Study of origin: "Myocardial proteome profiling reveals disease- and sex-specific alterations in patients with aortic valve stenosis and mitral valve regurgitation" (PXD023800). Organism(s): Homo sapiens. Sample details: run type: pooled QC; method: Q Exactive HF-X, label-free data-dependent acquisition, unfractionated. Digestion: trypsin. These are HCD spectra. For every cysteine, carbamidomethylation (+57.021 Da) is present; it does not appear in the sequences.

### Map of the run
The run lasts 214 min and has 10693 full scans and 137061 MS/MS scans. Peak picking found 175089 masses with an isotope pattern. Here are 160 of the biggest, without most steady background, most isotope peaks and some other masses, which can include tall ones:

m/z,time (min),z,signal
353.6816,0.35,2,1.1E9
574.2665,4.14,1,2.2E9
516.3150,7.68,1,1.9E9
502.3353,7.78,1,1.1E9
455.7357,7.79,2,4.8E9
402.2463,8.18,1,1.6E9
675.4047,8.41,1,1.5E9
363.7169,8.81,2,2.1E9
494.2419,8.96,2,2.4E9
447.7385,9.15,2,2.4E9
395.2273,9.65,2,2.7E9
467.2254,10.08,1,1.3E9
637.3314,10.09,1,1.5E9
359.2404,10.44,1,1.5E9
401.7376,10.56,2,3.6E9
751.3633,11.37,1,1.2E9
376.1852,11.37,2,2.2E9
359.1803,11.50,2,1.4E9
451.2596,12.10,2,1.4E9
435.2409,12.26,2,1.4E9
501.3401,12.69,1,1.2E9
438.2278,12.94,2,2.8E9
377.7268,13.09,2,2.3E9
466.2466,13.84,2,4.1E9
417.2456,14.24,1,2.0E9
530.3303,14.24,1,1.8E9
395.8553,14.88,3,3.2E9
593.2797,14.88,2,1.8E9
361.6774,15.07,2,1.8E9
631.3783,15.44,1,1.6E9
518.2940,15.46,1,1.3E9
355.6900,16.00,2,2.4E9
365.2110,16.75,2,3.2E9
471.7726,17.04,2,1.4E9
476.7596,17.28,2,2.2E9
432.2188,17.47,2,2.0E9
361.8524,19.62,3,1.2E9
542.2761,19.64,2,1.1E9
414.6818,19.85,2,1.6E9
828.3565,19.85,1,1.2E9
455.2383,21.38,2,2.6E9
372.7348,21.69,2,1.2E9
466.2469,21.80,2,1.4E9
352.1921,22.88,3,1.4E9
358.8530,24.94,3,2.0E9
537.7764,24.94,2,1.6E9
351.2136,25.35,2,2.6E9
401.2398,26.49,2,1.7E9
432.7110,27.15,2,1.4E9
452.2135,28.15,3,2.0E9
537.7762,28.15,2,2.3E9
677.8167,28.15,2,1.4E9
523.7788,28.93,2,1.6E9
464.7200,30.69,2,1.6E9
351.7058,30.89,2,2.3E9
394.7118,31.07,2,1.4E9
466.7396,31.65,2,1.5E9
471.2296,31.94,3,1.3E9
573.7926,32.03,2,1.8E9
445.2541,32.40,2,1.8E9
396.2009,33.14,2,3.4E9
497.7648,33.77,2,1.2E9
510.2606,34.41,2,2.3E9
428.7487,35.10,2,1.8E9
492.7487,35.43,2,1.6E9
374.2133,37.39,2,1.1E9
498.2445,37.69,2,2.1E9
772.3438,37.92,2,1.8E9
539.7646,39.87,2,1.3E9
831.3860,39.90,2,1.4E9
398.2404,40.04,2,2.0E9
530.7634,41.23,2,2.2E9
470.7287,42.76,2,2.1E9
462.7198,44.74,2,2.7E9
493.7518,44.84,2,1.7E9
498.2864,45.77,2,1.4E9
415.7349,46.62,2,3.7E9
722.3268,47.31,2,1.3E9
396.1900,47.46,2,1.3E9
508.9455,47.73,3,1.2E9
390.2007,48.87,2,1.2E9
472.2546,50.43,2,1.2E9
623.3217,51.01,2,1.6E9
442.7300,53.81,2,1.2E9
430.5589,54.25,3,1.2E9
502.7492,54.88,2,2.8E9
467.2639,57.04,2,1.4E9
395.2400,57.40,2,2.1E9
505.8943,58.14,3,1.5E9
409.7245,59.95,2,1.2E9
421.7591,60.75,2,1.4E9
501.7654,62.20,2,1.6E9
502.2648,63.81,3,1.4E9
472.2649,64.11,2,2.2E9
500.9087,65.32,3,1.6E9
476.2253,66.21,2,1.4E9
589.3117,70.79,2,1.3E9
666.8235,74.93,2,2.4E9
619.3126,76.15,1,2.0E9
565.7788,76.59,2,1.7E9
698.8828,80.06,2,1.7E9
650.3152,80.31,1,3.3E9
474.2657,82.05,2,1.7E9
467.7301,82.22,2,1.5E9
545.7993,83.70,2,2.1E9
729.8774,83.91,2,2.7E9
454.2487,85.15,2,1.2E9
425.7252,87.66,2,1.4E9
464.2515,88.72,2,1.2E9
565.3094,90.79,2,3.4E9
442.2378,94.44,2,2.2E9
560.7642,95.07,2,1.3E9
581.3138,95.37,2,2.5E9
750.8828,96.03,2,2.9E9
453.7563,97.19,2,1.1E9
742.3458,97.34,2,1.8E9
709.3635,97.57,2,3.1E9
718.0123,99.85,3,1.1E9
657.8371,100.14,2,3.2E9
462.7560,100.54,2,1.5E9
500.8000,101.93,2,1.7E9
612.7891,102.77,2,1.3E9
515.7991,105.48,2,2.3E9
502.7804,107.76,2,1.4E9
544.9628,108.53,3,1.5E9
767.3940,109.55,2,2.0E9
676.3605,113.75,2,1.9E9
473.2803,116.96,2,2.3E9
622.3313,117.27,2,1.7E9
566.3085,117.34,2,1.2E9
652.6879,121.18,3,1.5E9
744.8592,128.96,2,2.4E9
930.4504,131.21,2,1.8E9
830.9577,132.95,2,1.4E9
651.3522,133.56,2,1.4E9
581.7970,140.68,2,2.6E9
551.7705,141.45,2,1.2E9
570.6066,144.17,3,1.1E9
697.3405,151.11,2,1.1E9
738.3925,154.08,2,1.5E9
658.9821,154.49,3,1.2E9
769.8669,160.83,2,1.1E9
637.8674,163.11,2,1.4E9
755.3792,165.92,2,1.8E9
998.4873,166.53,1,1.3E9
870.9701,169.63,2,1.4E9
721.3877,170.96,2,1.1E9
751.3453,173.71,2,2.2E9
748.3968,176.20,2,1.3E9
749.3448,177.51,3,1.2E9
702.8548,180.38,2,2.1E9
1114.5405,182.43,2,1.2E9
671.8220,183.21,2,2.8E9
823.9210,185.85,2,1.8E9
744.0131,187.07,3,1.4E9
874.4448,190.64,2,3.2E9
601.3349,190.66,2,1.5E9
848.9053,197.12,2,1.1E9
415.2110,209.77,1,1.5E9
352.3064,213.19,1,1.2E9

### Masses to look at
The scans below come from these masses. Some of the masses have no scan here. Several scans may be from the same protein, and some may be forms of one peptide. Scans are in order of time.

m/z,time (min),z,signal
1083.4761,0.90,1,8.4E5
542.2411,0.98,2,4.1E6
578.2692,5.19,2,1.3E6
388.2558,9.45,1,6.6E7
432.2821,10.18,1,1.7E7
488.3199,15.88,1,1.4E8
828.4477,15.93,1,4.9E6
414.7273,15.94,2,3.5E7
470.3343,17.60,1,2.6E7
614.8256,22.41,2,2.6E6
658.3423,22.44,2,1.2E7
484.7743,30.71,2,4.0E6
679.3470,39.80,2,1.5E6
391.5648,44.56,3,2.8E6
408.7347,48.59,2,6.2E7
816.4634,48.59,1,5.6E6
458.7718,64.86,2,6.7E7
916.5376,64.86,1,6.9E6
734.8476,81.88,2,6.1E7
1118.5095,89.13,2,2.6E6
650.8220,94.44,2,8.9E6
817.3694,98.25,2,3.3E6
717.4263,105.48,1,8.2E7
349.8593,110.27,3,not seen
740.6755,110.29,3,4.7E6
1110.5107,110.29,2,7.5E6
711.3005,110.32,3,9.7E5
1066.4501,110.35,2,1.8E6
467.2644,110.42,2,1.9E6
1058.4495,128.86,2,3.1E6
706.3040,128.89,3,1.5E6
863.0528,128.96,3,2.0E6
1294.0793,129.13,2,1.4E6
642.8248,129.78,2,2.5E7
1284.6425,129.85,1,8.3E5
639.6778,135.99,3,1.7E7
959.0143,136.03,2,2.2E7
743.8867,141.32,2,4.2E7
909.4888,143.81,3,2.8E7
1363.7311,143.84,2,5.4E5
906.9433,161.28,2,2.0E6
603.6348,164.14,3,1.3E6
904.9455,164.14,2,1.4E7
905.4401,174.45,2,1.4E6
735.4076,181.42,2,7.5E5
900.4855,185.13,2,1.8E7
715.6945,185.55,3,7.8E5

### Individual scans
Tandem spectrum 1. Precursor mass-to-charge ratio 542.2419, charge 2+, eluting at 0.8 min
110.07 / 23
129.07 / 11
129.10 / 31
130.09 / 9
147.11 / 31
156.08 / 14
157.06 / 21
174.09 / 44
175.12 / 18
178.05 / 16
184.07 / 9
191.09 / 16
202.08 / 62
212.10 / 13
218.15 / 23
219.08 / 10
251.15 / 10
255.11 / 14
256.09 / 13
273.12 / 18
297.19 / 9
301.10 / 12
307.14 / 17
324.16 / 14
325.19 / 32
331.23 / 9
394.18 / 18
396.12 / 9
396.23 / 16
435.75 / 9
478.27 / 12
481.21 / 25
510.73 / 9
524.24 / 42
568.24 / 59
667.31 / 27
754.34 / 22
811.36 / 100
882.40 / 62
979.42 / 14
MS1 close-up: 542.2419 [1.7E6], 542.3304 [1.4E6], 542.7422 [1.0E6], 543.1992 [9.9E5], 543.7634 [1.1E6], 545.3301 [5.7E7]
Peptide call: NSAGSVSSSCK 99%
Labelled peaks: 147.11 (y1) | 307.14 (y2) | 394.18 (y3) | 481.21 (y4) | 568.24 (y5) | 667.31 (y6) | 754.34 (y7) | 811.36 (y8) | 882.40 (y9) | 202.08 (b2) | 273.12 (b3) | 129.10 (y1-H2O) | 130.09 (y1-NH3) | 184.07 (b2-H2O) | 255.11 (b3-H2O) | 256.09 (b3-NH3) | 174.09 (a2) | 129.07 (int. AG)

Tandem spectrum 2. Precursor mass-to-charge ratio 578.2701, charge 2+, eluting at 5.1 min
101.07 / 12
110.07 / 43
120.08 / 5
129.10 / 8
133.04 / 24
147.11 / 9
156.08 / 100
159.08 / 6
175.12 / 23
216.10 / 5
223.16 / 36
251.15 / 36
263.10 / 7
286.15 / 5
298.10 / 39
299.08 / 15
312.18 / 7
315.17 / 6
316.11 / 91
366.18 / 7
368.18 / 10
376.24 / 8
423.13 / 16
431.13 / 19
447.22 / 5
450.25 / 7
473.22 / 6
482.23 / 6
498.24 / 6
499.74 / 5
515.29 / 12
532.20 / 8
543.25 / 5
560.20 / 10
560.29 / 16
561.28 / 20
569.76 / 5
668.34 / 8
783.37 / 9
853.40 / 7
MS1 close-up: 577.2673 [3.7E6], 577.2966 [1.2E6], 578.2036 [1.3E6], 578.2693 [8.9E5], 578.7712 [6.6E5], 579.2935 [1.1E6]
Peptide call: SSQSVQM(ox)SASK 35%
Labelled peaks: 147.11 (y1) | 853.40 (y8) | 129.10 (y1-H2O) | 482.23 (y9-H2O²⁺) | 569.76 (p-NH3²⁺) | 101.07 (imm. Q)

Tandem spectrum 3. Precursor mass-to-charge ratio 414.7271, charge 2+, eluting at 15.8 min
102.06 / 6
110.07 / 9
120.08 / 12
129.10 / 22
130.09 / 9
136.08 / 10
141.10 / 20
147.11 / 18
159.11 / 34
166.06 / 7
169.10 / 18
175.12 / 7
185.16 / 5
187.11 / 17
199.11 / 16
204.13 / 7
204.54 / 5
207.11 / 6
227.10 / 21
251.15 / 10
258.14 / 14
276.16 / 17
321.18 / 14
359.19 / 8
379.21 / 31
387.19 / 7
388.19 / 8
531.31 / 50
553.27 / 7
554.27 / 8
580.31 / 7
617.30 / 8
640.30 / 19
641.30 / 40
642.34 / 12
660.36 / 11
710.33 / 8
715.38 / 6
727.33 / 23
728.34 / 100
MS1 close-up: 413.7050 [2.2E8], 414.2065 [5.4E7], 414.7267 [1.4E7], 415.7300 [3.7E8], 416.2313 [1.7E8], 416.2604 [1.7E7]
Peptide call: APEPISSK 99%
Labelled peaks: 147.11 (y1) | 321.18 (y3) | 531.31 (y5) | 660.36 (y6) | 379.21 (y7²⁺) | 169.10 (b2) | 129.10 (y1-H2O) | 130.09 (y1-NH3) | 141.10 (a2) | 102.06 (imm. E)

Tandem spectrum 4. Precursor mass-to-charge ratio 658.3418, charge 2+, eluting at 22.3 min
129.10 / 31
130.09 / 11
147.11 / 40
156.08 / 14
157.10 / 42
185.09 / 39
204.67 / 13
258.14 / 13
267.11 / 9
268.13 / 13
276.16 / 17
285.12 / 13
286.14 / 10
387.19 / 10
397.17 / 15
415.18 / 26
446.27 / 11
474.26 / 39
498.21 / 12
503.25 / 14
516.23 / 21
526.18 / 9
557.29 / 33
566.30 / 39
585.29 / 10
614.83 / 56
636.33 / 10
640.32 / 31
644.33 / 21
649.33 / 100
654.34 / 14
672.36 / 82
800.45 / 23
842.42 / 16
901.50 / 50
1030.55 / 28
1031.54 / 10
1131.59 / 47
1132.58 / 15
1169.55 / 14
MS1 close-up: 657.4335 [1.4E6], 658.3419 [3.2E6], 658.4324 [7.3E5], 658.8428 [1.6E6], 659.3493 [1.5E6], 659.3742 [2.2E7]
Peptide call: SPTETKPTPTEK 99%
Labelled peaks: 147.11 (y1) | 276.16 (y2) | 474.26 (y4) | 672.36 (y6) | 800.45 (y7) | 901.50 (y8) | 1030.55 (y9) | 1131.59 (y10) | 566.30 (y10²⁺) | 614.83 (y11²⁺) | 185.09 (b2) | 286.14 (b3) | 415.18 (b4) | 516.23 (b5) | 644.33 (b6) | 842.42 (b8) | 585.29 (b11²⁺) | 129.10 (y1-H2O) | 130.09 (y1-NH3) | 557.29 (y5-H2O) | 654.34 (y6-H2O) | 268.13 (b3-H2O) | 397.17 (b4-H2O) | 157.10 (a2) | 258.14 (a3) | 387.19 (a4) | 649.33 (p-H2O²⁺)

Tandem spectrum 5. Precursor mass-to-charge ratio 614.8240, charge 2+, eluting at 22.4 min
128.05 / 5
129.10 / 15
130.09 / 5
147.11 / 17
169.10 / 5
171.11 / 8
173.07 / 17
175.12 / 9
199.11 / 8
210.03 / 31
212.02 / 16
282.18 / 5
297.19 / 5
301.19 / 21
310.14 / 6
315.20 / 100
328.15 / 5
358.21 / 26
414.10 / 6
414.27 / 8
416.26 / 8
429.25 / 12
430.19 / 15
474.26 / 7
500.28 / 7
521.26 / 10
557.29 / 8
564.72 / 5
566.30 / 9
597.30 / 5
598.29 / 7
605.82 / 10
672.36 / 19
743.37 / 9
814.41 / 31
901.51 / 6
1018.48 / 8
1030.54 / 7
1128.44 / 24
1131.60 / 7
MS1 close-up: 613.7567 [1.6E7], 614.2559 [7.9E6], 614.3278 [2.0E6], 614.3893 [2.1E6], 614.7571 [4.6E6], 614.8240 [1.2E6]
Compared with scan 4, this peptide measures about 87.04 Da lighter. The two peak together, so the shorter may have broken off the longer in the ion source. Shared peaks include scan 4's y1, y4, y6, y8, y9, y10 and y10²⁺. Shifted by that mass: that scan's b3 to 199.11 (b2 here), b4 to 328.15 (b3 here), b6 to 557.29 (b5 here).
Peptide call: PTETKPTPTEK 99%
Labelled peaks: 147.11 (y1) | 474.26 (y4) | 672.36 (y6) | 901.51 (y8) | 1030.54 (y9) | 1131.60 (y10) | 566.30 (y10²⁺) | 199.11 (b2) | 328.15 (b3) | 557.29 (b5) | 129.10 (y1-H2O) | 130.09 (y1-NH3) | 310.14 (b3-H2O) | 171.11 (a2) | 605.82 (p-H2O²⁺)

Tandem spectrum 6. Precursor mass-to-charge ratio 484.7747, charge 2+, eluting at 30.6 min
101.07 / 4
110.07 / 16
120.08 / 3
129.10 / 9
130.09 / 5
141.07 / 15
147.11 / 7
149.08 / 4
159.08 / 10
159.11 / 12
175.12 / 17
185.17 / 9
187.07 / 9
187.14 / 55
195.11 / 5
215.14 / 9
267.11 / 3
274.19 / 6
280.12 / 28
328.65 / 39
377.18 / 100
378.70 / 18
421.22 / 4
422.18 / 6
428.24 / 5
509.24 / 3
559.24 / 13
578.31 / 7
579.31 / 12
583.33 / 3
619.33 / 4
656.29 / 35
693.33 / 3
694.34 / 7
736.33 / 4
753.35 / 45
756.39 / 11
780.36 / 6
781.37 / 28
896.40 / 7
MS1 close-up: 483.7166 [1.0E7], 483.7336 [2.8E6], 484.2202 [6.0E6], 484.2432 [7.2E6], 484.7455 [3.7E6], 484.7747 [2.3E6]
Peptide call: IVHEEITK 80%
Labelled peaks: 147.11 (y1) | 619.33 (y5) | 756.39 (y6) | 378.70 (y6²⁺) | 428.24 (y7²⁺) | 129.10 (y1-H2O) | 130.09 (y1-NH3) | 185.17 (a2) | 110.07 (imm. H)

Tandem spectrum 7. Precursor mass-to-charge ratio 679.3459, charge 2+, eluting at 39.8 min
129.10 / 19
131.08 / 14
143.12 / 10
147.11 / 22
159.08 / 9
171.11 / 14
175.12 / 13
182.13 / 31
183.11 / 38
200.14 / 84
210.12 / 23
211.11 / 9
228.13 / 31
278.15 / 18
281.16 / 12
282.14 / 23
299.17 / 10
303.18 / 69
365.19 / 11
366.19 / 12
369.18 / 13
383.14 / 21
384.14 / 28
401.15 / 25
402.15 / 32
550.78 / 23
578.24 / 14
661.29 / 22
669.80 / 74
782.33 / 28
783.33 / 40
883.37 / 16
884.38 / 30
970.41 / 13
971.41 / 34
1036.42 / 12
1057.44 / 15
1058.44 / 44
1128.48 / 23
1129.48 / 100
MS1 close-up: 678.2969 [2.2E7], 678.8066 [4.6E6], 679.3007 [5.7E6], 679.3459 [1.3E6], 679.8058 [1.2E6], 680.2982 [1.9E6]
Peptide call: AVSPTETKPTPTE 50%
Labelled peaks: 550.78 (y10²⁺) | 171.11 (b2) | 143.12 (a2)

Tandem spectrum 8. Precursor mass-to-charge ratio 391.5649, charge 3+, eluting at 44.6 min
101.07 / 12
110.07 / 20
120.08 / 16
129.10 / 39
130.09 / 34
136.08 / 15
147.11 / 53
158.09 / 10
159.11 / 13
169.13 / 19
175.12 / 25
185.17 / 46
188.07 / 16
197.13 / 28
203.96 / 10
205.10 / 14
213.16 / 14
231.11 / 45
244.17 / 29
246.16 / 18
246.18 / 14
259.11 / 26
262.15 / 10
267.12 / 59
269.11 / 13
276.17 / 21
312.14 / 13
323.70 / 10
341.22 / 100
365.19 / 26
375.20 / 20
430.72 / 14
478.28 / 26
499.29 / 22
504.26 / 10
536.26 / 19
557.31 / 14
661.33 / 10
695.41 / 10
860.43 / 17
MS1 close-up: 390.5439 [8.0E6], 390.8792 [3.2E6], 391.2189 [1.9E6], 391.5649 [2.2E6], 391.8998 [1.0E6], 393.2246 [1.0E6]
Peptide call: VQHLPVSAPPK 99%
Labelled peaks: 147.11 (y1) | 244.17 (y2) | 341.22 (y3) | 499.29 (y5) | 695.41 (y7) | 365.19 (b3) | 478.28 (b4) | 129.10 (y1-H2O) | 130.09 (y1-NH3) | 101.07 (imm. Q) | 110.07 (imm. H)

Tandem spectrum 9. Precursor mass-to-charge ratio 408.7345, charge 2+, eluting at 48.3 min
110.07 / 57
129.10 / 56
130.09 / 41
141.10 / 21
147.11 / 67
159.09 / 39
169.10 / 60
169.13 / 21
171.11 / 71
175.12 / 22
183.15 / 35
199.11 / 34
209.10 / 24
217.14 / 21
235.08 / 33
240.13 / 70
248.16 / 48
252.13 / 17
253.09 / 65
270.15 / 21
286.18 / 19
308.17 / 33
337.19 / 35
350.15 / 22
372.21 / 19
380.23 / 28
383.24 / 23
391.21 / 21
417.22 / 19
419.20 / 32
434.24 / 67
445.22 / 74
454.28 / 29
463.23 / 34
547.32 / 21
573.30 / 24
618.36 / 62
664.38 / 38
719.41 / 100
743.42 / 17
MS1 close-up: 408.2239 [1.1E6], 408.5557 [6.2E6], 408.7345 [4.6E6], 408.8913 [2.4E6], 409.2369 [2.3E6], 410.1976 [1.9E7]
Peptide call: PTAIWTK 99%
Labelled peaks: 147.11 (y1) | 248.16 (y2) | 434.24 (y3) | 547.32 (y4) | 618.36 (y5) | 719.41 (y6) | 199.11 (b2) | 270.15 (b3) | 129.10 (y1-H2O) | 130.09 (y1-NH3) | 252.13 (b3-H2O) | 171.11 (a2) | 286.18 (int. TAI) | 159.09 (imm. W)

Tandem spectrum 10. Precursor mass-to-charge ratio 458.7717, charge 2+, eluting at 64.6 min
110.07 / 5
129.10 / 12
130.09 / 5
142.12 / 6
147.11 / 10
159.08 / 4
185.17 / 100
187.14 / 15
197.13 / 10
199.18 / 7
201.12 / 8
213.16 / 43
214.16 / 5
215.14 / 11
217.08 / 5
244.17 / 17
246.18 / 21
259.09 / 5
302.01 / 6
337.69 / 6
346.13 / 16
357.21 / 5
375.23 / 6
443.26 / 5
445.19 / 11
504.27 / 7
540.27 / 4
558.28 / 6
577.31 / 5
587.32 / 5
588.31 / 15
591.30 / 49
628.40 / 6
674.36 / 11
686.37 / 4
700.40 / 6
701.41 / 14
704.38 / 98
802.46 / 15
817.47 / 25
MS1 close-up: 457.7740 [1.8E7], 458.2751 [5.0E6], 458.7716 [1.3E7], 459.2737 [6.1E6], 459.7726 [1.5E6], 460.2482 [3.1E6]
Peptide call: VLISEEVK 99%
Labelled peaks: 147.11 (y1) | 246.18 (y2) | 375.23 (y3) | 504.27 (y4) | 591.30 (y5) | 704.38 (y6) | 817.47 (y7) | 213.16 (b2) | 129.10 (y1-H2O) | 130.09 (y1-NH3) | 357.21 (y3-H2O) | 686.37 (y6-H2O) | 185.17 (a2) | 201.12 (int. IS) | 217.08 (int. SE) | 259.09 (int. EE) | 346.13 (int. SEE) | 445.19 (int. SEEV)

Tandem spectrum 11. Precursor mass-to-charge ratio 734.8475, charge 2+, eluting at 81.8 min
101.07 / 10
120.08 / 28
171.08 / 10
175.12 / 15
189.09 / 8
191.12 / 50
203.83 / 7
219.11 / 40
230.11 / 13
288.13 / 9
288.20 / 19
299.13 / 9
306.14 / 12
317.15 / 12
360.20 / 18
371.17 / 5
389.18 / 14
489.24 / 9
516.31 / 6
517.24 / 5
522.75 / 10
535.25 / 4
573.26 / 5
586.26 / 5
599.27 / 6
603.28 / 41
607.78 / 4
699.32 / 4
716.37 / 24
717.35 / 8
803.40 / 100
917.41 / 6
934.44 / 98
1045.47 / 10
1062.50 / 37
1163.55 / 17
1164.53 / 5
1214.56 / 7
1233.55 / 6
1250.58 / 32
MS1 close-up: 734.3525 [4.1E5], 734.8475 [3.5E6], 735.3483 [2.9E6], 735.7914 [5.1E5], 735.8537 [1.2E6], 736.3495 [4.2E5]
Peptide call: AFSTQMSINEGQR 99%
Labelled peaks: 175.12 (y1) | 360.20 (y3) | 489.24 (y4) | 603.28 (y5) | 716.37 (y6) | 803.40 (y7) | 934.44 (y8) | 1062.50 (y9) | 1163.55 (y10) | 1250.58 (y11) | 699.32 (y12²⁺) | 219.11 (b2) | 306.14 (b3) | 535.25 (b5) | 586.26 (y5-NH3) | 917.41 (y8-NH3) | 1045.47 (y9-NH3) | 522.75 (y9-H2O²⁺) | 1233.55 (y11-NH3) | 288.13 (b3-H2O) | 389.18 (b4-H2O) | 517.24 (b5-H2O) | 191.12 (a2) | 171.08 (int. ST-H2O) | 189.09 (int. ST) | 230.11 (int. TQ) | 299.13 (int. STQ-H2O) | 317.15 (int. STQ) | 101.07 (imm. Q) | 120.08 (imm. F)

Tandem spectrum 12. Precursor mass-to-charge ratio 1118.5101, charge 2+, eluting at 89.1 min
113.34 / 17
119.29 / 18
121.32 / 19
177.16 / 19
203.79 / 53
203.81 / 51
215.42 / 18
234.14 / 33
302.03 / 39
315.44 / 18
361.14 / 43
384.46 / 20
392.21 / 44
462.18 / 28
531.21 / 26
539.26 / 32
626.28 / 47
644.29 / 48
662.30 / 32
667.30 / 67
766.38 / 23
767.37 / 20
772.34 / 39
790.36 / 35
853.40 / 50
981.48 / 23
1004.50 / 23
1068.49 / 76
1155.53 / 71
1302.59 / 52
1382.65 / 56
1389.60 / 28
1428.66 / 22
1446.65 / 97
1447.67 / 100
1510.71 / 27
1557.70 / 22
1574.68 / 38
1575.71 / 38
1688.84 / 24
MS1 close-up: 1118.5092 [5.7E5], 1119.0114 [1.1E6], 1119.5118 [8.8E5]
Peptide call: TSGDTSLQGSFSSQSVQM(ox)SASK 99%
Labelled peaks: 234.14 (y2) | 392.21 (y4) | 539.26 (y5) | 667.30 (y6) | 766.38 (y7) | 853.40 (y8) | 981.48 (y9) | 1068.49 (y10) | 1155.53 (y11) | 1302.59 (y12) | 1446.65 (y14) | 1574.68 (y15) | 361.14 (b4) | 462.18 (b5) | 662.30 (b7) | 790.36 (b8) | 1004.50 (y10-CH4SO) | 1382.65 (y14-CH4SO) | 1428.66 (y14-H2O) | 1510.71 (y15-CH4SO) | 1557.70 (y15-NH3) | 531.21 (b6-H2O) | 644.29 (b7-H2O) | 772.34 (b8-H2O)

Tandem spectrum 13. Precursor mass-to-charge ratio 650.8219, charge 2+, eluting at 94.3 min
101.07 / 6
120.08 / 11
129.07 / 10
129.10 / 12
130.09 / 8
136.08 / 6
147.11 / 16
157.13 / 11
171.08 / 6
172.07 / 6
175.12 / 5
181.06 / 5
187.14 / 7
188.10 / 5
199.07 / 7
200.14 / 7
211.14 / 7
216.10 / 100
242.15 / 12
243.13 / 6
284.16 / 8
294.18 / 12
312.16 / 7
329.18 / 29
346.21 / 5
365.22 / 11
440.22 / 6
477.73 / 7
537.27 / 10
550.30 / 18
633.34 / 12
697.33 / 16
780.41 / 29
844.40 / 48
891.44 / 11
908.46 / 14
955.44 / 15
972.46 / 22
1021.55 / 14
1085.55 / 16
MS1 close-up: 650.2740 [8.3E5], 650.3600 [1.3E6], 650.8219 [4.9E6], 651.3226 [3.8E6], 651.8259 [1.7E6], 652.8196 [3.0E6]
Peptide call: TNLQFM(ox)GQAFK 99%
Labelled peaks: 147.11 (y1) | 294.18 (y2) | 365.22 (y3) | 550.30 (y5) | 697.33 (y6) | 844.40 (y7) | 972.46 (y8) | 1085.55 (y9) | 216.10 (b2) | 329.18 (b3) | 129.10 (y1-H2O) | 130.09 (y1-NH3) | 633.34 (y6-CH4SO) | 780.41 (y7-CH4SO) | 908.46 (y8-CH4SO) | 955.44 (y8-NH3) | 1021.55 (y9-CH4SO) | 199.07 (b2-NH3) | 312.16 (b3-NH3) | 440.22 (b4-NH3) | 188.10 (a2) | 242.15 (int. LQ) | 101.07 (imm. Q) | 120.08 (imm. F)

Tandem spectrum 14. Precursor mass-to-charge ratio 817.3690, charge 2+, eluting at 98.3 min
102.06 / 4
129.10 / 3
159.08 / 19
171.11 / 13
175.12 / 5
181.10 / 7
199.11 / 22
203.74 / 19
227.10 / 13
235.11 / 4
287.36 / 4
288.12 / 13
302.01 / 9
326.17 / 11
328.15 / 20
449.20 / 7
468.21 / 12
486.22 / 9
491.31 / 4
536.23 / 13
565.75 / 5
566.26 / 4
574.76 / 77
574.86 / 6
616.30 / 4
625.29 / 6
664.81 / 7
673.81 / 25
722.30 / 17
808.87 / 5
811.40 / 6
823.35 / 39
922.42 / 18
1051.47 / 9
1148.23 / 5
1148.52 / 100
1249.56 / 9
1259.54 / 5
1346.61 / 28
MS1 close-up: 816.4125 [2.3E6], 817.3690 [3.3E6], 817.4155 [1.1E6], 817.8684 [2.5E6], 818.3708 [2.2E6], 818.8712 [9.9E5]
Peptide call: TGEPTPEVTWSCGGR 99%
Labelled peaks: 175.12 (y1) | 449.20 (y4) | 536.23 (y5) | 722.30 (y6) | 823.35 (y7) | 922.42 (y8) | 1051.47 (y9) | 1148.52 (y10) | 574.76 (y10²⁺) | 1249.56 (y11) | 625.29 (y11²⁺) | 1346.61 (y12) | 673.81 (y12²⁺) | 159.08 (b2) | 288.12 (b3) | 486.22 (b5) | 565.75 (y10-H2O²⁺) | 664.81 (y12-H2O²⁺) | 468.21 (b5-H2O) | 171.11 (int. PT-CO) | 181.10 (int. PT-H2O) | 199.11 (int. PT) | 227.10 (int. EP) | 326.17 (int. PEV) | 328.15 (int. EPT) | 102.06 (imm. E)

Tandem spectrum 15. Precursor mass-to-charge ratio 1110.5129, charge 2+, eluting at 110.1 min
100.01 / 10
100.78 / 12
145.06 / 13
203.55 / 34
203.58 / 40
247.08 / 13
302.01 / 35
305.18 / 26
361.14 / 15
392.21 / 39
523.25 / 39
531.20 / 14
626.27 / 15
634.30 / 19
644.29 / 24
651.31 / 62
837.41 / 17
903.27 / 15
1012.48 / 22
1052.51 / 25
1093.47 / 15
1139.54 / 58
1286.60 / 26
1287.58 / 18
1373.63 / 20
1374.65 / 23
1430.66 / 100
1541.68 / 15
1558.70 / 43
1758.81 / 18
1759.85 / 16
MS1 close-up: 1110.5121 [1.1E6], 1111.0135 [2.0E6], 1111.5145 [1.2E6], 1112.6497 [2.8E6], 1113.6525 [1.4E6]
Against scan 12, this peptide measures about 15.99 Da lighter. Recurring here: that scan's b4 and y4. Shifted by that mass: that scan's y5 to 523.25, y6 to 651.31, y8 to 837.41, y10 to 1052.51, y11 to 1139.54.
Peptide call: TSGDTSLQGSFSSQSVQMSASK 99%
Labelled peaks: 305.18 (y3) | 392.21 (y4) | 523.25 (y5) | 651.31 (y6) | 837.41 (y8) | 1052.51 (y10) | 1139.54 (y11) | 1286.60 (y12) | 1373.63 (y13) | 1430.66 (y14) | 1558.70 (y15) | 1758.81 (y17) | 361.14 (b4) | 1541.68 (y15-NH3) | 531.20 (b6-H2O) | 644.29 (b7-H2O) | 145.06 (int. SG)

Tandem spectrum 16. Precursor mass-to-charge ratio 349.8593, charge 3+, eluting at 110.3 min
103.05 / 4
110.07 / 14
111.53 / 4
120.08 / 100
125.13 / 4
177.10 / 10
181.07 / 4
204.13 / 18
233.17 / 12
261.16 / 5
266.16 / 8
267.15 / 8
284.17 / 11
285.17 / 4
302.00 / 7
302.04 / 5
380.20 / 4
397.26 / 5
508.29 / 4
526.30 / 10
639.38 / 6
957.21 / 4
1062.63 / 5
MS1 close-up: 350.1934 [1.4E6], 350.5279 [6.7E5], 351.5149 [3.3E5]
Peptide call: GGFFLEIHK 99%
Labelled peaks: 284.17 (y2) | 397.26 (y3) | 526.30 (y4) | 639.38 (y5) | 266.16 (y2-H2O) | 508.29 (y4-H2O) | 233.17 (int. FL-CO) | 261.16 (int. FL) | 380.20 (int. EIH) | 110.07 (imm. H) | 120.08 (imm. F)

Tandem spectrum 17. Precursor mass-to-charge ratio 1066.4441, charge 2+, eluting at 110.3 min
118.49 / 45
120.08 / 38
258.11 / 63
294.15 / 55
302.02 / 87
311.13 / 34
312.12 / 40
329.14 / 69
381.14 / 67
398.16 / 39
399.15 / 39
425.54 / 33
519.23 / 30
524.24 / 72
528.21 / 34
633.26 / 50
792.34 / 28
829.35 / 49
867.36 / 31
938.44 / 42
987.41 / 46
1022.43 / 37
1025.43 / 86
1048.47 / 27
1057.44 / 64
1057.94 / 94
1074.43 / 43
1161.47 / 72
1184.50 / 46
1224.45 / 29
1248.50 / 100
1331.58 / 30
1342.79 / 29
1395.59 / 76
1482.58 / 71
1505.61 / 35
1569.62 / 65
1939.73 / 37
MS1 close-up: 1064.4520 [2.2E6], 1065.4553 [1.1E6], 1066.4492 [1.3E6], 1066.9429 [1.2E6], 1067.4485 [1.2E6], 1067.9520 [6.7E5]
Peptide call: QEASFSSFSSSSASSMTEM(ox)K 99%
Labelled peaks: 294.15 (y2) | 524.24 (y4) | 829.35 (y7) | 987.41 (y9) | 1074.43 (y10) | 1161.47 (y11) | 1248.50 (y12) | 1395.59 (y13) | 1569.62 (y15) | 258.11 (b2) | 329.14 (b3) | 1184.50 (y12-CH4SO) | 1331.58 (y13-CH4SO) | 311.13 (b3-H2O) | 312.12 (b3-NH3) | 398.16 (b4-H2O) | 399.15 (b4-NH3) | 633.26 (b6-NH3) | 867.36 (b8-NH3) | 1057.44 (p-H2O²⁺) | 120.08 (imm. F) | 1057.94 (p-H2O²⁺ M+1)

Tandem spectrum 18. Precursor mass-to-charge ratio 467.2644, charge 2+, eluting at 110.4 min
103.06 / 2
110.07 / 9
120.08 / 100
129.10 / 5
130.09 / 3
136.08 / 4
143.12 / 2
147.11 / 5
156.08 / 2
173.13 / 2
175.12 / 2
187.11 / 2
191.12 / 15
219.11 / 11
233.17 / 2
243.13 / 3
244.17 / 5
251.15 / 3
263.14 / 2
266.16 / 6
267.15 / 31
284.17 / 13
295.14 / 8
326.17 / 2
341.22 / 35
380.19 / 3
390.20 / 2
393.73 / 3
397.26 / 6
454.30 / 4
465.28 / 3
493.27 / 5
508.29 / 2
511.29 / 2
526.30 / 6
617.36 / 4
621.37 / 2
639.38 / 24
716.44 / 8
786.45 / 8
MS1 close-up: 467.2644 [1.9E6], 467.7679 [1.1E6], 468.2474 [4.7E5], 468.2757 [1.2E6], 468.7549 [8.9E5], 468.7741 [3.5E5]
Compared with scan 16, this peptide measures about 114.04 Da lighter. Shared peaks include that scan's y2, y3, y4 and y5.
Peptide call: FFLEIHK 99%
Labelled peaks: 147.11 (y1) | 284.17 (y2) | 397.26 (y3) | 526.30 (y4) | 639.38 (y5) | 786.45 (y6) | 393.73 (y6²⁺) | 295.14 (b2) | 129.10 (y1-H2O) | 130.09 (y1-NH3) | 266.16 (y2-H2O) | 508.29 (y4-H2O) | 621.37 (y5-H2O) | 267.15 (a2) | 243.13 (int. LE) | 251.15 (int. IH) | 380.19 (int. EIH) | 390.20 (int. FLE) | 493.27 (int. LEIH) | 110.07 (imm. H) | 120.08 (imm. F)

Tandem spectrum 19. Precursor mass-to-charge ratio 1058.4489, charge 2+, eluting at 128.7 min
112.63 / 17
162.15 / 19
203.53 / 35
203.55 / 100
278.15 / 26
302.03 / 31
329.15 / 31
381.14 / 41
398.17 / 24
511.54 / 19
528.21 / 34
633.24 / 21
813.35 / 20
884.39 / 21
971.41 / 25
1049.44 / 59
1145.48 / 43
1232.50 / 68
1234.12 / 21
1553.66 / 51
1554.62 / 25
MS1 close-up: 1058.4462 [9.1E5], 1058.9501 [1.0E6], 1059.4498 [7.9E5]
Against scan 17, the neutral mass is about 15.99 Da lighter. Recurring here: scan 17's b3. Shifted by that mass: that scan's y2 to 278.15, y7 to 813.35, y15 to 1553.66.
Peptide call: QEASFSSFSSSSASSMTEMK 90%
Labelled peaks: 278.15 (y2) | 813.35 (y7) | 1553.66 (y15) | 329.15 (b3) | 884.39 (b8) | 971.41 (b9) | 1145.48 (b11) | 1232.50 (b12) | 398.17 (b4-H2O) | 633.24 (b6-NH3) | 1049.44 (p-H2O²⁺)

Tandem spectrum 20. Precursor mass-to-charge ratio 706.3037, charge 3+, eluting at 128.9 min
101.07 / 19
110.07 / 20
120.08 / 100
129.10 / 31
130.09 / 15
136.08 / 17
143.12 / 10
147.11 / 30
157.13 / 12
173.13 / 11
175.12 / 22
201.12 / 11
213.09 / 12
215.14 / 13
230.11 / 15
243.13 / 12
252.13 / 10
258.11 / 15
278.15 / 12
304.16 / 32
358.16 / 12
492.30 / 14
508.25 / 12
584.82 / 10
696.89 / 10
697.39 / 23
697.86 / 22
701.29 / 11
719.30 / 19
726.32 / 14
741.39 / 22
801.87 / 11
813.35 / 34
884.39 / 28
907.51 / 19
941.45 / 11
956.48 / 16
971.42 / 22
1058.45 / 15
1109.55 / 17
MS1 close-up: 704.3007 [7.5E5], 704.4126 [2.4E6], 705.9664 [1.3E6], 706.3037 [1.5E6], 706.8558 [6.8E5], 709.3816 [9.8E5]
Peptide call: QEASFSSFSSSSASSMTEMK selected as M+1 90%
Labelled peaks: 147.11 (y1) | 278.15 (y2) | 508.25 (y4) | 726.32 (y6) | 813.35 (y7) | 258.11 (b2) | 884.39 (b8) | 971.42 (b9) | 1058.45 (b10) | 129.10 (y1-H2O) | 130.09 (y1-NH3) | 719.30 (b7-H2O) | 101.07 (a1) | 230.11 (a2) | 120.08 (imm. F)

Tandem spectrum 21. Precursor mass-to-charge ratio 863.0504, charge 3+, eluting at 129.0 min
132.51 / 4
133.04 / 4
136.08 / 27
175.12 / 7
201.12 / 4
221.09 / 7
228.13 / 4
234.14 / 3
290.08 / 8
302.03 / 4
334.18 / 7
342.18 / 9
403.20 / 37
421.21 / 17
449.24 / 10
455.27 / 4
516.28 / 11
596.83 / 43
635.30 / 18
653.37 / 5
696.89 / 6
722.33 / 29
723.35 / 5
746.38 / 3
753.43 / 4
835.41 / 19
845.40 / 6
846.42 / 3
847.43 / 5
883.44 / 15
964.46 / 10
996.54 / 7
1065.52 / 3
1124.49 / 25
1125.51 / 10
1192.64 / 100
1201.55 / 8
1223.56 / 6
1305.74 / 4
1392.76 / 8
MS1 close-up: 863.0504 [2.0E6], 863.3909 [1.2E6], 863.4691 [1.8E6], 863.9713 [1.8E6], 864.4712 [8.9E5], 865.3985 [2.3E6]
Peptide call: INNLTESDQGEYVCEISGEGGTSK 90%
Labelled peaks: 234.14 (y2) | 449.24 (y5) | 635.30 (y7) | 722.33 (y8) | 835.41 (y9) | 964.46 (y10) | 1124.49 (y11) | 1223.56 (y12) | 228.13 (b2) | 342.18 (b3) | 455.27 (b4) | 1201.55 (b11) | 133.04 (imm. C(cam)) | 136.08 (imm. Y)

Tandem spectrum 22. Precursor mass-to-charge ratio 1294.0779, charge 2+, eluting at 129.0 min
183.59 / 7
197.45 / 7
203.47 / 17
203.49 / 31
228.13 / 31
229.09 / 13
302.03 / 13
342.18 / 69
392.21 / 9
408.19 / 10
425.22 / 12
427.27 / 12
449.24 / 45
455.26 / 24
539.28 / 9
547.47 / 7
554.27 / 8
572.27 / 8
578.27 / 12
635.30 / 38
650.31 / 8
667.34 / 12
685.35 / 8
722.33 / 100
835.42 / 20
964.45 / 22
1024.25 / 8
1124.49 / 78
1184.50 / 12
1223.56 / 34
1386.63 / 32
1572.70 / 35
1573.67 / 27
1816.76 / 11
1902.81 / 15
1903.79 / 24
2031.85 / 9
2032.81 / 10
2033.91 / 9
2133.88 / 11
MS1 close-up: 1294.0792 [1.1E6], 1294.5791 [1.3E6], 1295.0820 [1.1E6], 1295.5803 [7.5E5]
Same neutral mass as scan 21, in a different charge state and at about the same time. The peaks in common include scan 21's b4, y5, y7, y8, y9, y10, y11 and y12.
Peptide call: INNLTESDQGEYVCEISGEGGTSK 99%
Labelled peaks: 392.21 (y4) | 449.24 (y5) | 578.27 (y6) | 635.30 (y7) | 722.33 (y8) | 835.42 (y9) | 964.45 (y10) | 1124.49 (y11) | 1223.56 (y12) | 1386.63 (y13) | 1572.70 (y15) | 1902.81 (y18) | 2031.85 (y19) | 228.13 (b2) | 342.18 (b3) | 455.26 (b4) | 685.35 (b6) | 539.28 (b5-NH3) | 667.34 (b6-H2O) | 1184.50 (b11-NH3) | 427.27 (a4) | 229.09 (int. NN)

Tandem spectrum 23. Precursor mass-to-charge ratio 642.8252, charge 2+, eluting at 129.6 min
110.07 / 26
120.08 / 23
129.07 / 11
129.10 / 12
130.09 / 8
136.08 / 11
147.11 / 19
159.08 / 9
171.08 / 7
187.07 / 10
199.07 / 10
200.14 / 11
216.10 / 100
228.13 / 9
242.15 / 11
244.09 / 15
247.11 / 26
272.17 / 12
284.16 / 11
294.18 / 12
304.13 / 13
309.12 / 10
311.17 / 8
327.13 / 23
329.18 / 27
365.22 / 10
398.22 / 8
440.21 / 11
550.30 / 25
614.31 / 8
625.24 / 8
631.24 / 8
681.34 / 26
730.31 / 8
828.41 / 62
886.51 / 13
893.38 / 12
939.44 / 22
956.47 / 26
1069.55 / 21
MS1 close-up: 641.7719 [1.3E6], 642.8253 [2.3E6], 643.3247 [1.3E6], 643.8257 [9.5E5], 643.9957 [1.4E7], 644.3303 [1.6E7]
Against scan 13, the neutral mass is about 15.99 Da lighter. Shared peaks include scan 13's b2, b3, y1, y2, y3 and y5. Shifted by that mass: scan 13's y6 to 681.34, y7 to 828.41, y8 to 956.47, y9 to 1069.55.
Peptide call: TNLQFMGQAFK 99%
Labelled peaks: 147.11 (y1) | 294.18 (y2) | 365.22 (y3) | 550.30 (y5) | 681.34 (y6) | 828.41 (y7) | 956.47 (y8) | 1069.55 (y9) | 216.10 (b2) | 329.18 (b3) | 129.10 (y1-H2O) | 130.09 (y1-NH3) | 939.44 (y8-NH3) | 199.07 (b2-NH3) | 311.17 (b3-H2O) | 440.21 (b4-NH3) | 200.14 (int. NL-CO) | 228.13 (int. NL) | 242.15 (int. LQ) | 120.08 (imm. F)

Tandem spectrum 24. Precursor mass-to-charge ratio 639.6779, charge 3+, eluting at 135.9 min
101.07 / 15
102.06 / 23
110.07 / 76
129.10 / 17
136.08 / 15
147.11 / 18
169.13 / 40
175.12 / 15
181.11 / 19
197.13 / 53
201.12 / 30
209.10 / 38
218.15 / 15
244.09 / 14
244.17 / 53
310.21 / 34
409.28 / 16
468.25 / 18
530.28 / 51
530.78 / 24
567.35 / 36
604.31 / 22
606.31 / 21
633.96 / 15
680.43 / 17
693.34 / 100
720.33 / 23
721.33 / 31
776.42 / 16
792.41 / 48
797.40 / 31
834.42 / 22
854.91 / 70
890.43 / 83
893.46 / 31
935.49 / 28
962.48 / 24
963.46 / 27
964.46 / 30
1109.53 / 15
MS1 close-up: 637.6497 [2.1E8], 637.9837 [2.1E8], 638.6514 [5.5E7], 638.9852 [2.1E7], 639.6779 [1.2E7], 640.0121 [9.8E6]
Peptide call: PVIVTGLQDTTVSSDSVAK 99%
Labelled peaks: 147.11 (y1) | 218.15 (y2) | 606.31 (y6) | 693.34 (y7) | 792.41 (y8) | 893.46 (y9) | 1109.53 (y11) | 197.13 (b2) | 310.21 (b3) | 409.28 (b4) | 567.35 (b6) | 680.43 (b7) | 129.10 (y1-H2O) | 201.12 (y2-NH3) | 169.13 (a2) | 101.07 (imm. Q)

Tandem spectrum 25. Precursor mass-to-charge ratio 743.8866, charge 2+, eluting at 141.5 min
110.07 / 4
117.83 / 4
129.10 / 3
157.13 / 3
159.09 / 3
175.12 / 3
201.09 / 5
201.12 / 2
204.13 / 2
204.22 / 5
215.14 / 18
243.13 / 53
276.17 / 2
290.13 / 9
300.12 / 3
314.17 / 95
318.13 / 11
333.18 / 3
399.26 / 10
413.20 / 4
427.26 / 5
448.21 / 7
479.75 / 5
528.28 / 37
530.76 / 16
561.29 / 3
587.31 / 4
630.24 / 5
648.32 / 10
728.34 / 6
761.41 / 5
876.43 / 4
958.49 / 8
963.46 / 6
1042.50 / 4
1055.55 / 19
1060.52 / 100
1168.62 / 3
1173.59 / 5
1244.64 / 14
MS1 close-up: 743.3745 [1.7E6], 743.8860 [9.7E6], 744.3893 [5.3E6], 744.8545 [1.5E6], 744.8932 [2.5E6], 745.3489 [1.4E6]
Peptide call: IEALPSDISIDEGK 99%
Labelled peaks: 204.13 (y2) | 333.18 (y3) | 448.21 (y4) | 561.29 (y5) | 648.32 (y6) | 761.41 (y7) | 876.43 (y8) | 963.46 (y9) | 1060.52 (y10) | 530.76 (y10²⁺) | 1173.59 (y11) | 587.31 (y11²⁺) | 1244.64 (y12) | 243.13 (b2) | 314.17 (b3) | 427.26 (b4) | 129.10 (y1-H2O) | 1042.50 (y10-H2O) | 215.14 (a2) | 399.26 (a4) | 201.09 (int. EA) | 201.12 (int. IS) | 300.12 (int. PSD) | 413.20 (int. LPSD)

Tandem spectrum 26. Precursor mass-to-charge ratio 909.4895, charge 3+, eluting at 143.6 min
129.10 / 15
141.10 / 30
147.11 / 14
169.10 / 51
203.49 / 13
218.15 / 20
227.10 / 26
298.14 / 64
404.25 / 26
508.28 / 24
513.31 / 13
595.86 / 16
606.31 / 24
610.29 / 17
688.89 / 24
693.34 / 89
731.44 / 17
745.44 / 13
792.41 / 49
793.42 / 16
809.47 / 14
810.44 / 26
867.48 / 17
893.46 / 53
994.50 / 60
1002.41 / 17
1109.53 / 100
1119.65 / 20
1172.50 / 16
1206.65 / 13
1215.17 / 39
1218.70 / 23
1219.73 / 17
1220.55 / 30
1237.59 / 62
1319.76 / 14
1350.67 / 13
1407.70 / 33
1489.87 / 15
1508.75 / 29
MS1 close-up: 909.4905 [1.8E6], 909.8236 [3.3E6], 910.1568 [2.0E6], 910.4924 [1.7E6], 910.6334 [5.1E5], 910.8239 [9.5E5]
Compared with scan 24, the neutral mass is about 809.43 Da heavier. Recurring here: scan 24's y1, y2, y6, y7, y8, y9 and y11. Shifted by that mass: that scan's b3 to 1119.65 (b11 here), b4 to 1218.70 (b12 here), b7 to 1489.87 (b15 here).
Peptide call: APEPISSKPVIVTGLQDTTVSSDSVAK 99%
Labelled peaks: 147.11 (y1) | 218.15 (y2) | 404.25 (y4) | 606.31 (y6) | 693.34 (y7) | 792.41 (y8) | 893.46 (y9) | 994.50 (y10) | 1109.53 (y11) | 1237.59 (y12) | 1350.67 (y13) | 1407.70 (y14) | 1508.75 (y15) | 1215.17 (y24²⁺) | 169.10 (b2) | 298.14 (b3) | 508.28 (b5) | 810.44 (b8) | 1119.65 (b11) | 1218.70 (b12) | 1319.76 (b13) | 688.89 (b14²⁺) | 1489.87 (b15) | 745.44 (b15²⁺) | 809.47 (b16²⁺) | 129.10 (y1-H2O) | 1220.55 (y12-NH3) | 1206.65 (y24-NH3²⁺) | 141.10 (a2) | 227.10 (int. PE) | 513.31 (int. PISSK)

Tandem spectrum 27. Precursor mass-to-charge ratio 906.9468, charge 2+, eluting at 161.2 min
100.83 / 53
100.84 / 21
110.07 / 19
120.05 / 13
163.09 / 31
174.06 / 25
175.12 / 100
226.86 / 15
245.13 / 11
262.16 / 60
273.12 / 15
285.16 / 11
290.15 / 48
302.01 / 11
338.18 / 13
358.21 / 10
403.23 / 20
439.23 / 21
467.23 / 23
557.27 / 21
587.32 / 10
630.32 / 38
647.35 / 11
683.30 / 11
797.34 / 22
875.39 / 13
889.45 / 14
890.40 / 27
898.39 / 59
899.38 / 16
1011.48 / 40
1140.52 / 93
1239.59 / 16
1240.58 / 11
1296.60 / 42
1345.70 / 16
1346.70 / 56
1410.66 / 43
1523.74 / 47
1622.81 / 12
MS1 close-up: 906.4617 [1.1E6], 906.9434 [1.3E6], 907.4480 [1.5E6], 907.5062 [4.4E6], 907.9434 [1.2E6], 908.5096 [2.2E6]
Peptide call: W(kyn)VLNGVELTNSEEYR 90%
Labelled peaks: 175.12 (y1) | 338.18 (y2) | 467.23 (y3) | 683.30 (y5) | 797.34 (y6) | 898.39 (y7) | 1011.48 (y8) | 1140.52 (y9) | 1239.59 (y10) | 1296.60 (y11) | 1410.66 (y12) | 1523.74 (y13) | 1622.81 (y14) | 290.15 (b2) | 403.23 (b3) | 557.27 (b5-NH3) | 163.09 (a1) | 262.16 (a2) | 285.16 (int. LNG)

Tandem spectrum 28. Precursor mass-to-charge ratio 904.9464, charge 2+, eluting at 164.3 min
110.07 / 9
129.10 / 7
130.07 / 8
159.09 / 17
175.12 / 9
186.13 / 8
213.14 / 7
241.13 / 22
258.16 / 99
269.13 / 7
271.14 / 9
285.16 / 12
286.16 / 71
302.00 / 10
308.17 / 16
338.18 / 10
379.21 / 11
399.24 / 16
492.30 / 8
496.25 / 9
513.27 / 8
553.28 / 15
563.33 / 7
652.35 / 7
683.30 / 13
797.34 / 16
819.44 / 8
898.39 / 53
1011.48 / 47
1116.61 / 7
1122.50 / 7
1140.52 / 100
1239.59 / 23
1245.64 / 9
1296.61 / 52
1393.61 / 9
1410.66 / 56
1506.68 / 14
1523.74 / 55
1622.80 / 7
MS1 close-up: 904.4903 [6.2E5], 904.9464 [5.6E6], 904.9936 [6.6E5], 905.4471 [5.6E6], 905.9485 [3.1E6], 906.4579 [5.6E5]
Against scan 27, this peptide measures about 4.00 Da lighter. Recurring here: that scan's y7, y8, y9, y10, y11, y12, y13 and y14. Moved by the same mass: scan 27's b2 to 286.16, b3 to 399.24.
Peptide call: WVLNGVELTNSEEYR 99%
Labelled peaks: 175.12 (y1) | 338.18 (y2) | 683.30 (y5) | 797.34 (y6) | 898.39 (y7) | 1011.48 (y8) | 1140.52 (y9) | 1239.59 (y10) | 1296.61 (y11) | 1410.66 (y12) | 1523.74 (y13) | 1622.80 (y14) | 286.16 (b2) | 399.24 (b3) | 1122.50 (y9-H2O) | 1393.61 (y12-NH3) | 553.28 (b5-NH3) | 652.35 (b6-NH3) | 258.16 (a2) | 271.14 (int. NGV) | 285.16 (int. LNG) | 159.09 (imm. W)
Looks chimeric with: VAHALAEGLGVIACIGEK (2+), giving 308.17 (b3) | 379.21 (b4) | 492.30 (b5) | 563.33 (b6) | 1116.61 (y11)

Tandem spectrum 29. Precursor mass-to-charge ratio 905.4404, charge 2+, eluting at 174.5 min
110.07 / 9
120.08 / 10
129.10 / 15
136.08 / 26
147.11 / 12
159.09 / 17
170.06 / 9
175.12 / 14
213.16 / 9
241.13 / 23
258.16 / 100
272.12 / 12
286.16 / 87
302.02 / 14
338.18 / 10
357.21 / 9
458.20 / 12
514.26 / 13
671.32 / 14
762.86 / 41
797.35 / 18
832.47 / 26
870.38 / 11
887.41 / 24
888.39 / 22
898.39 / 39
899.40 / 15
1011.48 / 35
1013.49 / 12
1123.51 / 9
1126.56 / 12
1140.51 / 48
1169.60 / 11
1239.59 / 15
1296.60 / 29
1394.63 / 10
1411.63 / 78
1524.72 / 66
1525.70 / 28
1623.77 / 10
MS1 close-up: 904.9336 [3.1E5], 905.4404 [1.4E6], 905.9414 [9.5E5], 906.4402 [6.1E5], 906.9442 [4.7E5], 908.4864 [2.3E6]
Relative to scan 28, the neutral mass is about 0.99 Da heavier. Recurring here: scan 28's y1, y2, y6, y7, y8, y9, y10 and y11. Moved by the same mass: that scan's y12 to 1411.63, y13 to 1524.72, y14 to 1623.77.
Peptide call: WVLN(deam)GVELTNSEEYR 99%
Labelled peaks: 175.12 (y1) | 338.18 (y2) | 797.35 (y6) | 898.39 (y7) | 1011.48 (y8) | 1140.51 (y9) | 1239.59 (y10) | 1296.60 (y11) | 1411.63 (y12) | 1524.72 (y13) | 762.86 (y13²⁺) | 1623.77 (y14) | 286.16 (b2) | 514.26 (b4) | 1394.63 (y12-NH3) | 258.16 (a2) | 213.16 (int. VL) | 272.12 (int. N(deam)GV) | 136.08 (imm. Y) | 159.09 (imm. W)

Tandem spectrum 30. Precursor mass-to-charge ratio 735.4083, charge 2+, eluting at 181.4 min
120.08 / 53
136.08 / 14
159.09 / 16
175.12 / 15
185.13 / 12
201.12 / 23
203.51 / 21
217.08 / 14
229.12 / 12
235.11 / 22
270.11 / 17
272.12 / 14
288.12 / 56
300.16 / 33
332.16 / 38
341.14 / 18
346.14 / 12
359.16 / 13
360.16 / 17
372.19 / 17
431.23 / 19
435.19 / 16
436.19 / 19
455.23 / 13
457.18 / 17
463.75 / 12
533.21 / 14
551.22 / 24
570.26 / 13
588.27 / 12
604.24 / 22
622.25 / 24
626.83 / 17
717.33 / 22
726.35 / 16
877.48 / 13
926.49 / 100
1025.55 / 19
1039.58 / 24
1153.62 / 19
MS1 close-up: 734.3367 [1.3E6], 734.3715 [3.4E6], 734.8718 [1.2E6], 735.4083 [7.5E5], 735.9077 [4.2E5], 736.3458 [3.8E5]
Peptide call: SLMVLPLVEEPSR 70%
Labelled peaks: 175.12 (y1) | 926.49 (y8) | 463.75 (y8²⁺) | 1039.58 (y9) | 201.12 (b2) | 332.16 (b3) | 431.23 (b4) | 455.23 (y8-NH3²⁺) | 626.83 (y11-NH3²⁺)

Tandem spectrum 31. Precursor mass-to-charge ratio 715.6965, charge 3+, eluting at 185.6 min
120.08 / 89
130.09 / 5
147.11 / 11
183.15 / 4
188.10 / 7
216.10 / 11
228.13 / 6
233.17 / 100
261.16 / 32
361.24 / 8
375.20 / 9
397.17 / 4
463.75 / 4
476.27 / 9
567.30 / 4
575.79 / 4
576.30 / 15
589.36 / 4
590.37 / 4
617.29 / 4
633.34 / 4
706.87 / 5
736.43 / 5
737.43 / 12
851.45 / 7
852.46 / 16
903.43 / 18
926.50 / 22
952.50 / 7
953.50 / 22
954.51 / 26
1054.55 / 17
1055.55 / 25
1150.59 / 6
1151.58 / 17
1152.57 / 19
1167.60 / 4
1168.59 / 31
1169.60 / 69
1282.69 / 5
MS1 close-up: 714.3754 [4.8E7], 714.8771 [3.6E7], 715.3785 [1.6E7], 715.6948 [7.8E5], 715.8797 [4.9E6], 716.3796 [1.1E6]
Peptide call: GQCSATASLMVLPLVEEPSR 55%
Labelled peaks: 617.29 (y5) | 926.50 (y8) | 463.75 (y8²⁺)

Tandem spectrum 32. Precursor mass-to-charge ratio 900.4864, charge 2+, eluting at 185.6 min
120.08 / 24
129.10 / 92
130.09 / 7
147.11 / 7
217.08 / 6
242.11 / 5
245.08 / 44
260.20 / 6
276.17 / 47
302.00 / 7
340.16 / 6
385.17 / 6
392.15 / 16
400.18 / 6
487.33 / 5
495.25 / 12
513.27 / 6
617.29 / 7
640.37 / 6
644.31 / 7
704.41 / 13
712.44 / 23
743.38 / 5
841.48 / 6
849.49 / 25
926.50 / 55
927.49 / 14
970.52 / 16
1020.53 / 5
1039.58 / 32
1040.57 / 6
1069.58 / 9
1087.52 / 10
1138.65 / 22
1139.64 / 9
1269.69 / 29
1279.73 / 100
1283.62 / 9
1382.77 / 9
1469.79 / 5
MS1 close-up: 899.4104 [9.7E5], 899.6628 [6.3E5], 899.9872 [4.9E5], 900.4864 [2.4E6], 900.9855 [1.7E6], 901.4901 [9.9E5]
Peptide call: SATASLMVLPLVEEPSR 90%
Labelled peaks: 617.29 (y5) | 926.50 (y8) | 1039.58 (y9) | 1138.65 (y10) | 1269.69 (y11) | 1382.77 (y12) | 242.11 (b3-H2O) | 400.18 (b5-H2O) | 513.27 (b6-H2O) | 644.31 (b7-H2O) | 743.38 (b8-H2O)

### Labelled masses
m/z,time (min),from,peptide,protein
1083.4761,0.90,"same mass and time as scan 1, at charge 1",NSAGSVSSSCK,TTN
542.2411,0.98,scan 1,NSAGSVSSSCK,TTN
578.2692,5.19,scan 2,SSQSVQM(ox)SASK (only a guess),"TTN, if the peptide is right"
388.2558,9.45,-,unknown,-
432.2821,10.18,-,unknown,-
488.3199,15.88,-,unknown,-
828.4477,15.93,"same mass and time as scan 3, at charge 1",APEPISSK,TTN
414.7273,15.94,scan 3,APEPISSK,TTN
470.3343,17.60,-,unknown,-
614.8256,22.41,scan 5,PTETKPTPTEK,TTN
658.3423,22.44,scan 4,SPTETKPTPTEK,TTN
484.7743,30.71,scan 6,IVHEEITK (uncertain),"TTN, if the peptide is right"
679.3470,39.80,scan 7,AVSPTETKPTPTE (only a guess),"TTN, if the peptide is right"
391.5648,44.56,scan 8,VQHLPVSAPPK,TTN
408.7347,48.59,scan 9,PTAIWTK,TTN
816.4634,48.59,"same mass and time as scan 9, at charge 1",PTAIWTK,TTN
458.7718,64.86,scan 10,VLISEEVK,TTN
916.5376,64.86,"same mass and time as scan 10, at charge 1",VLISEEVK,TTN
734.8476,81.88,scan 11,AFSTQMSINEGQR,TTN
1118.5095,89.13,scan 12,TSGDTSLQGSFSSQSVQM(ox)SASK,TTN
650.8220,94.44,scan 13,TNLQFM(ox)GQAFK,TTN
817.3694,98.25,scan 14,TGEPTPEVTWSCGGR,TTN
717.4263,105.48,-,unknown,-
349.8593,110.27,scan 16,GGFFLEIHK,TTN
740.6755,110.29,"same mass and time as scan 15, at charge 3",TSGDTSLQGSFSSQSVQMSASK,TTN
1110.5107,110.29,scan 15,TSGDTSLQGSFSSQSVQMSASK,TTN
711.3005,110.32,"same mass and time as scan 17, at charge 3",QEASFSSFSSSSASSMTEM(ox)K,TTN
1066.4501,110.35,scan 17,QEASFSSFSSSSASSMTEM(ox)K,TTN
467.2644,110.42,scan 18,FFLEIHK,TTN
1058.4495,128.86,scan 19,QEASFSSFSSSSASSMTEMK,TTN
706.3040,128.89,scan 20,QEASFSSFSSSSASSMTEMK selected as M+1,TTN
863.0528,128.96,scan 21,INNLTESDQGEYVCEISGEGGTSK,TTN
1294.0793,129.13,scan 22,INNLTESDQGEYVCEISGEGGTSK,TTN
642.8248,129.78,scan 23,TNLQFMGQAFK,TTN
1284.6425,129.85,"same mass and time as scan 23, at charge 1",TNLQFMGQAFK,TTN
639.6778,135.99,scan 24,PVIVTGLQDTTVSSDSVAK,TTN
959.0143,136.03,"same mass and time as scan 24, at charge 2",PVIVTGLQDTTVSSDSVAK,TTN
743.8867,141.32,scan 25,IEALPSDISIDEGK,TTN
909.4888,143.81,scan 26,APEPISSKPVIVTGLQDTTVSSDSVAK,TTN
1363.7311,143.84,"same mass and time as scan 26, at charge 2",APEPISSKPVIVTGLQDTTVSSDSVAK,TTN
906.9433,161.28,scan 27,W(kyn)VLNGVELTNSEEYR,TTN
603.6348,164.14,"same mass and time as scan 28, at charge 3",WVLNGVELTNSEEYR,TTN
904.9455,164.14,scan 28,WVLNGVELTNSEEYR,TTN
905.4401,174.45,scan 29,WVLN(deam)GVELTNSEEYR,TTN
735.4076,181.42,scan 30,SLMVLPLVEEPSR (uncertain),"TTN, if the peptide is right"
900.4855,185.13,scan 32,SATASLMVLPLVEEPSR,TTN
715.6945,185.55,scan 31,GQCSATASLMVLPLVEEPSR (uncertain),"TTN, if the peptide is right"

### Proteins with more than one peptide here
- Scans 1, 3, 4, 5, 8, 9, 10, 11, 12, 13, 14, 15, 16, 17, 18, 19, 20, 21, 22, 23, 24, 25, 26, 27, 28, 29 and 32: 20 peptides of Titin (TTN, Q8WZ42). These scans cover residues 33624-33646, 33705-33739, 33771-33797, 33808-33814, 33832-33840, 33855-33865, 33929-33936, 33970-33982, 33997-34011, 34143-34159, 34165-34206, 34258-34271 and 34280-34294 of its 34350 residues. Scans 2, 6, 7, 30 and 31 may belong here too.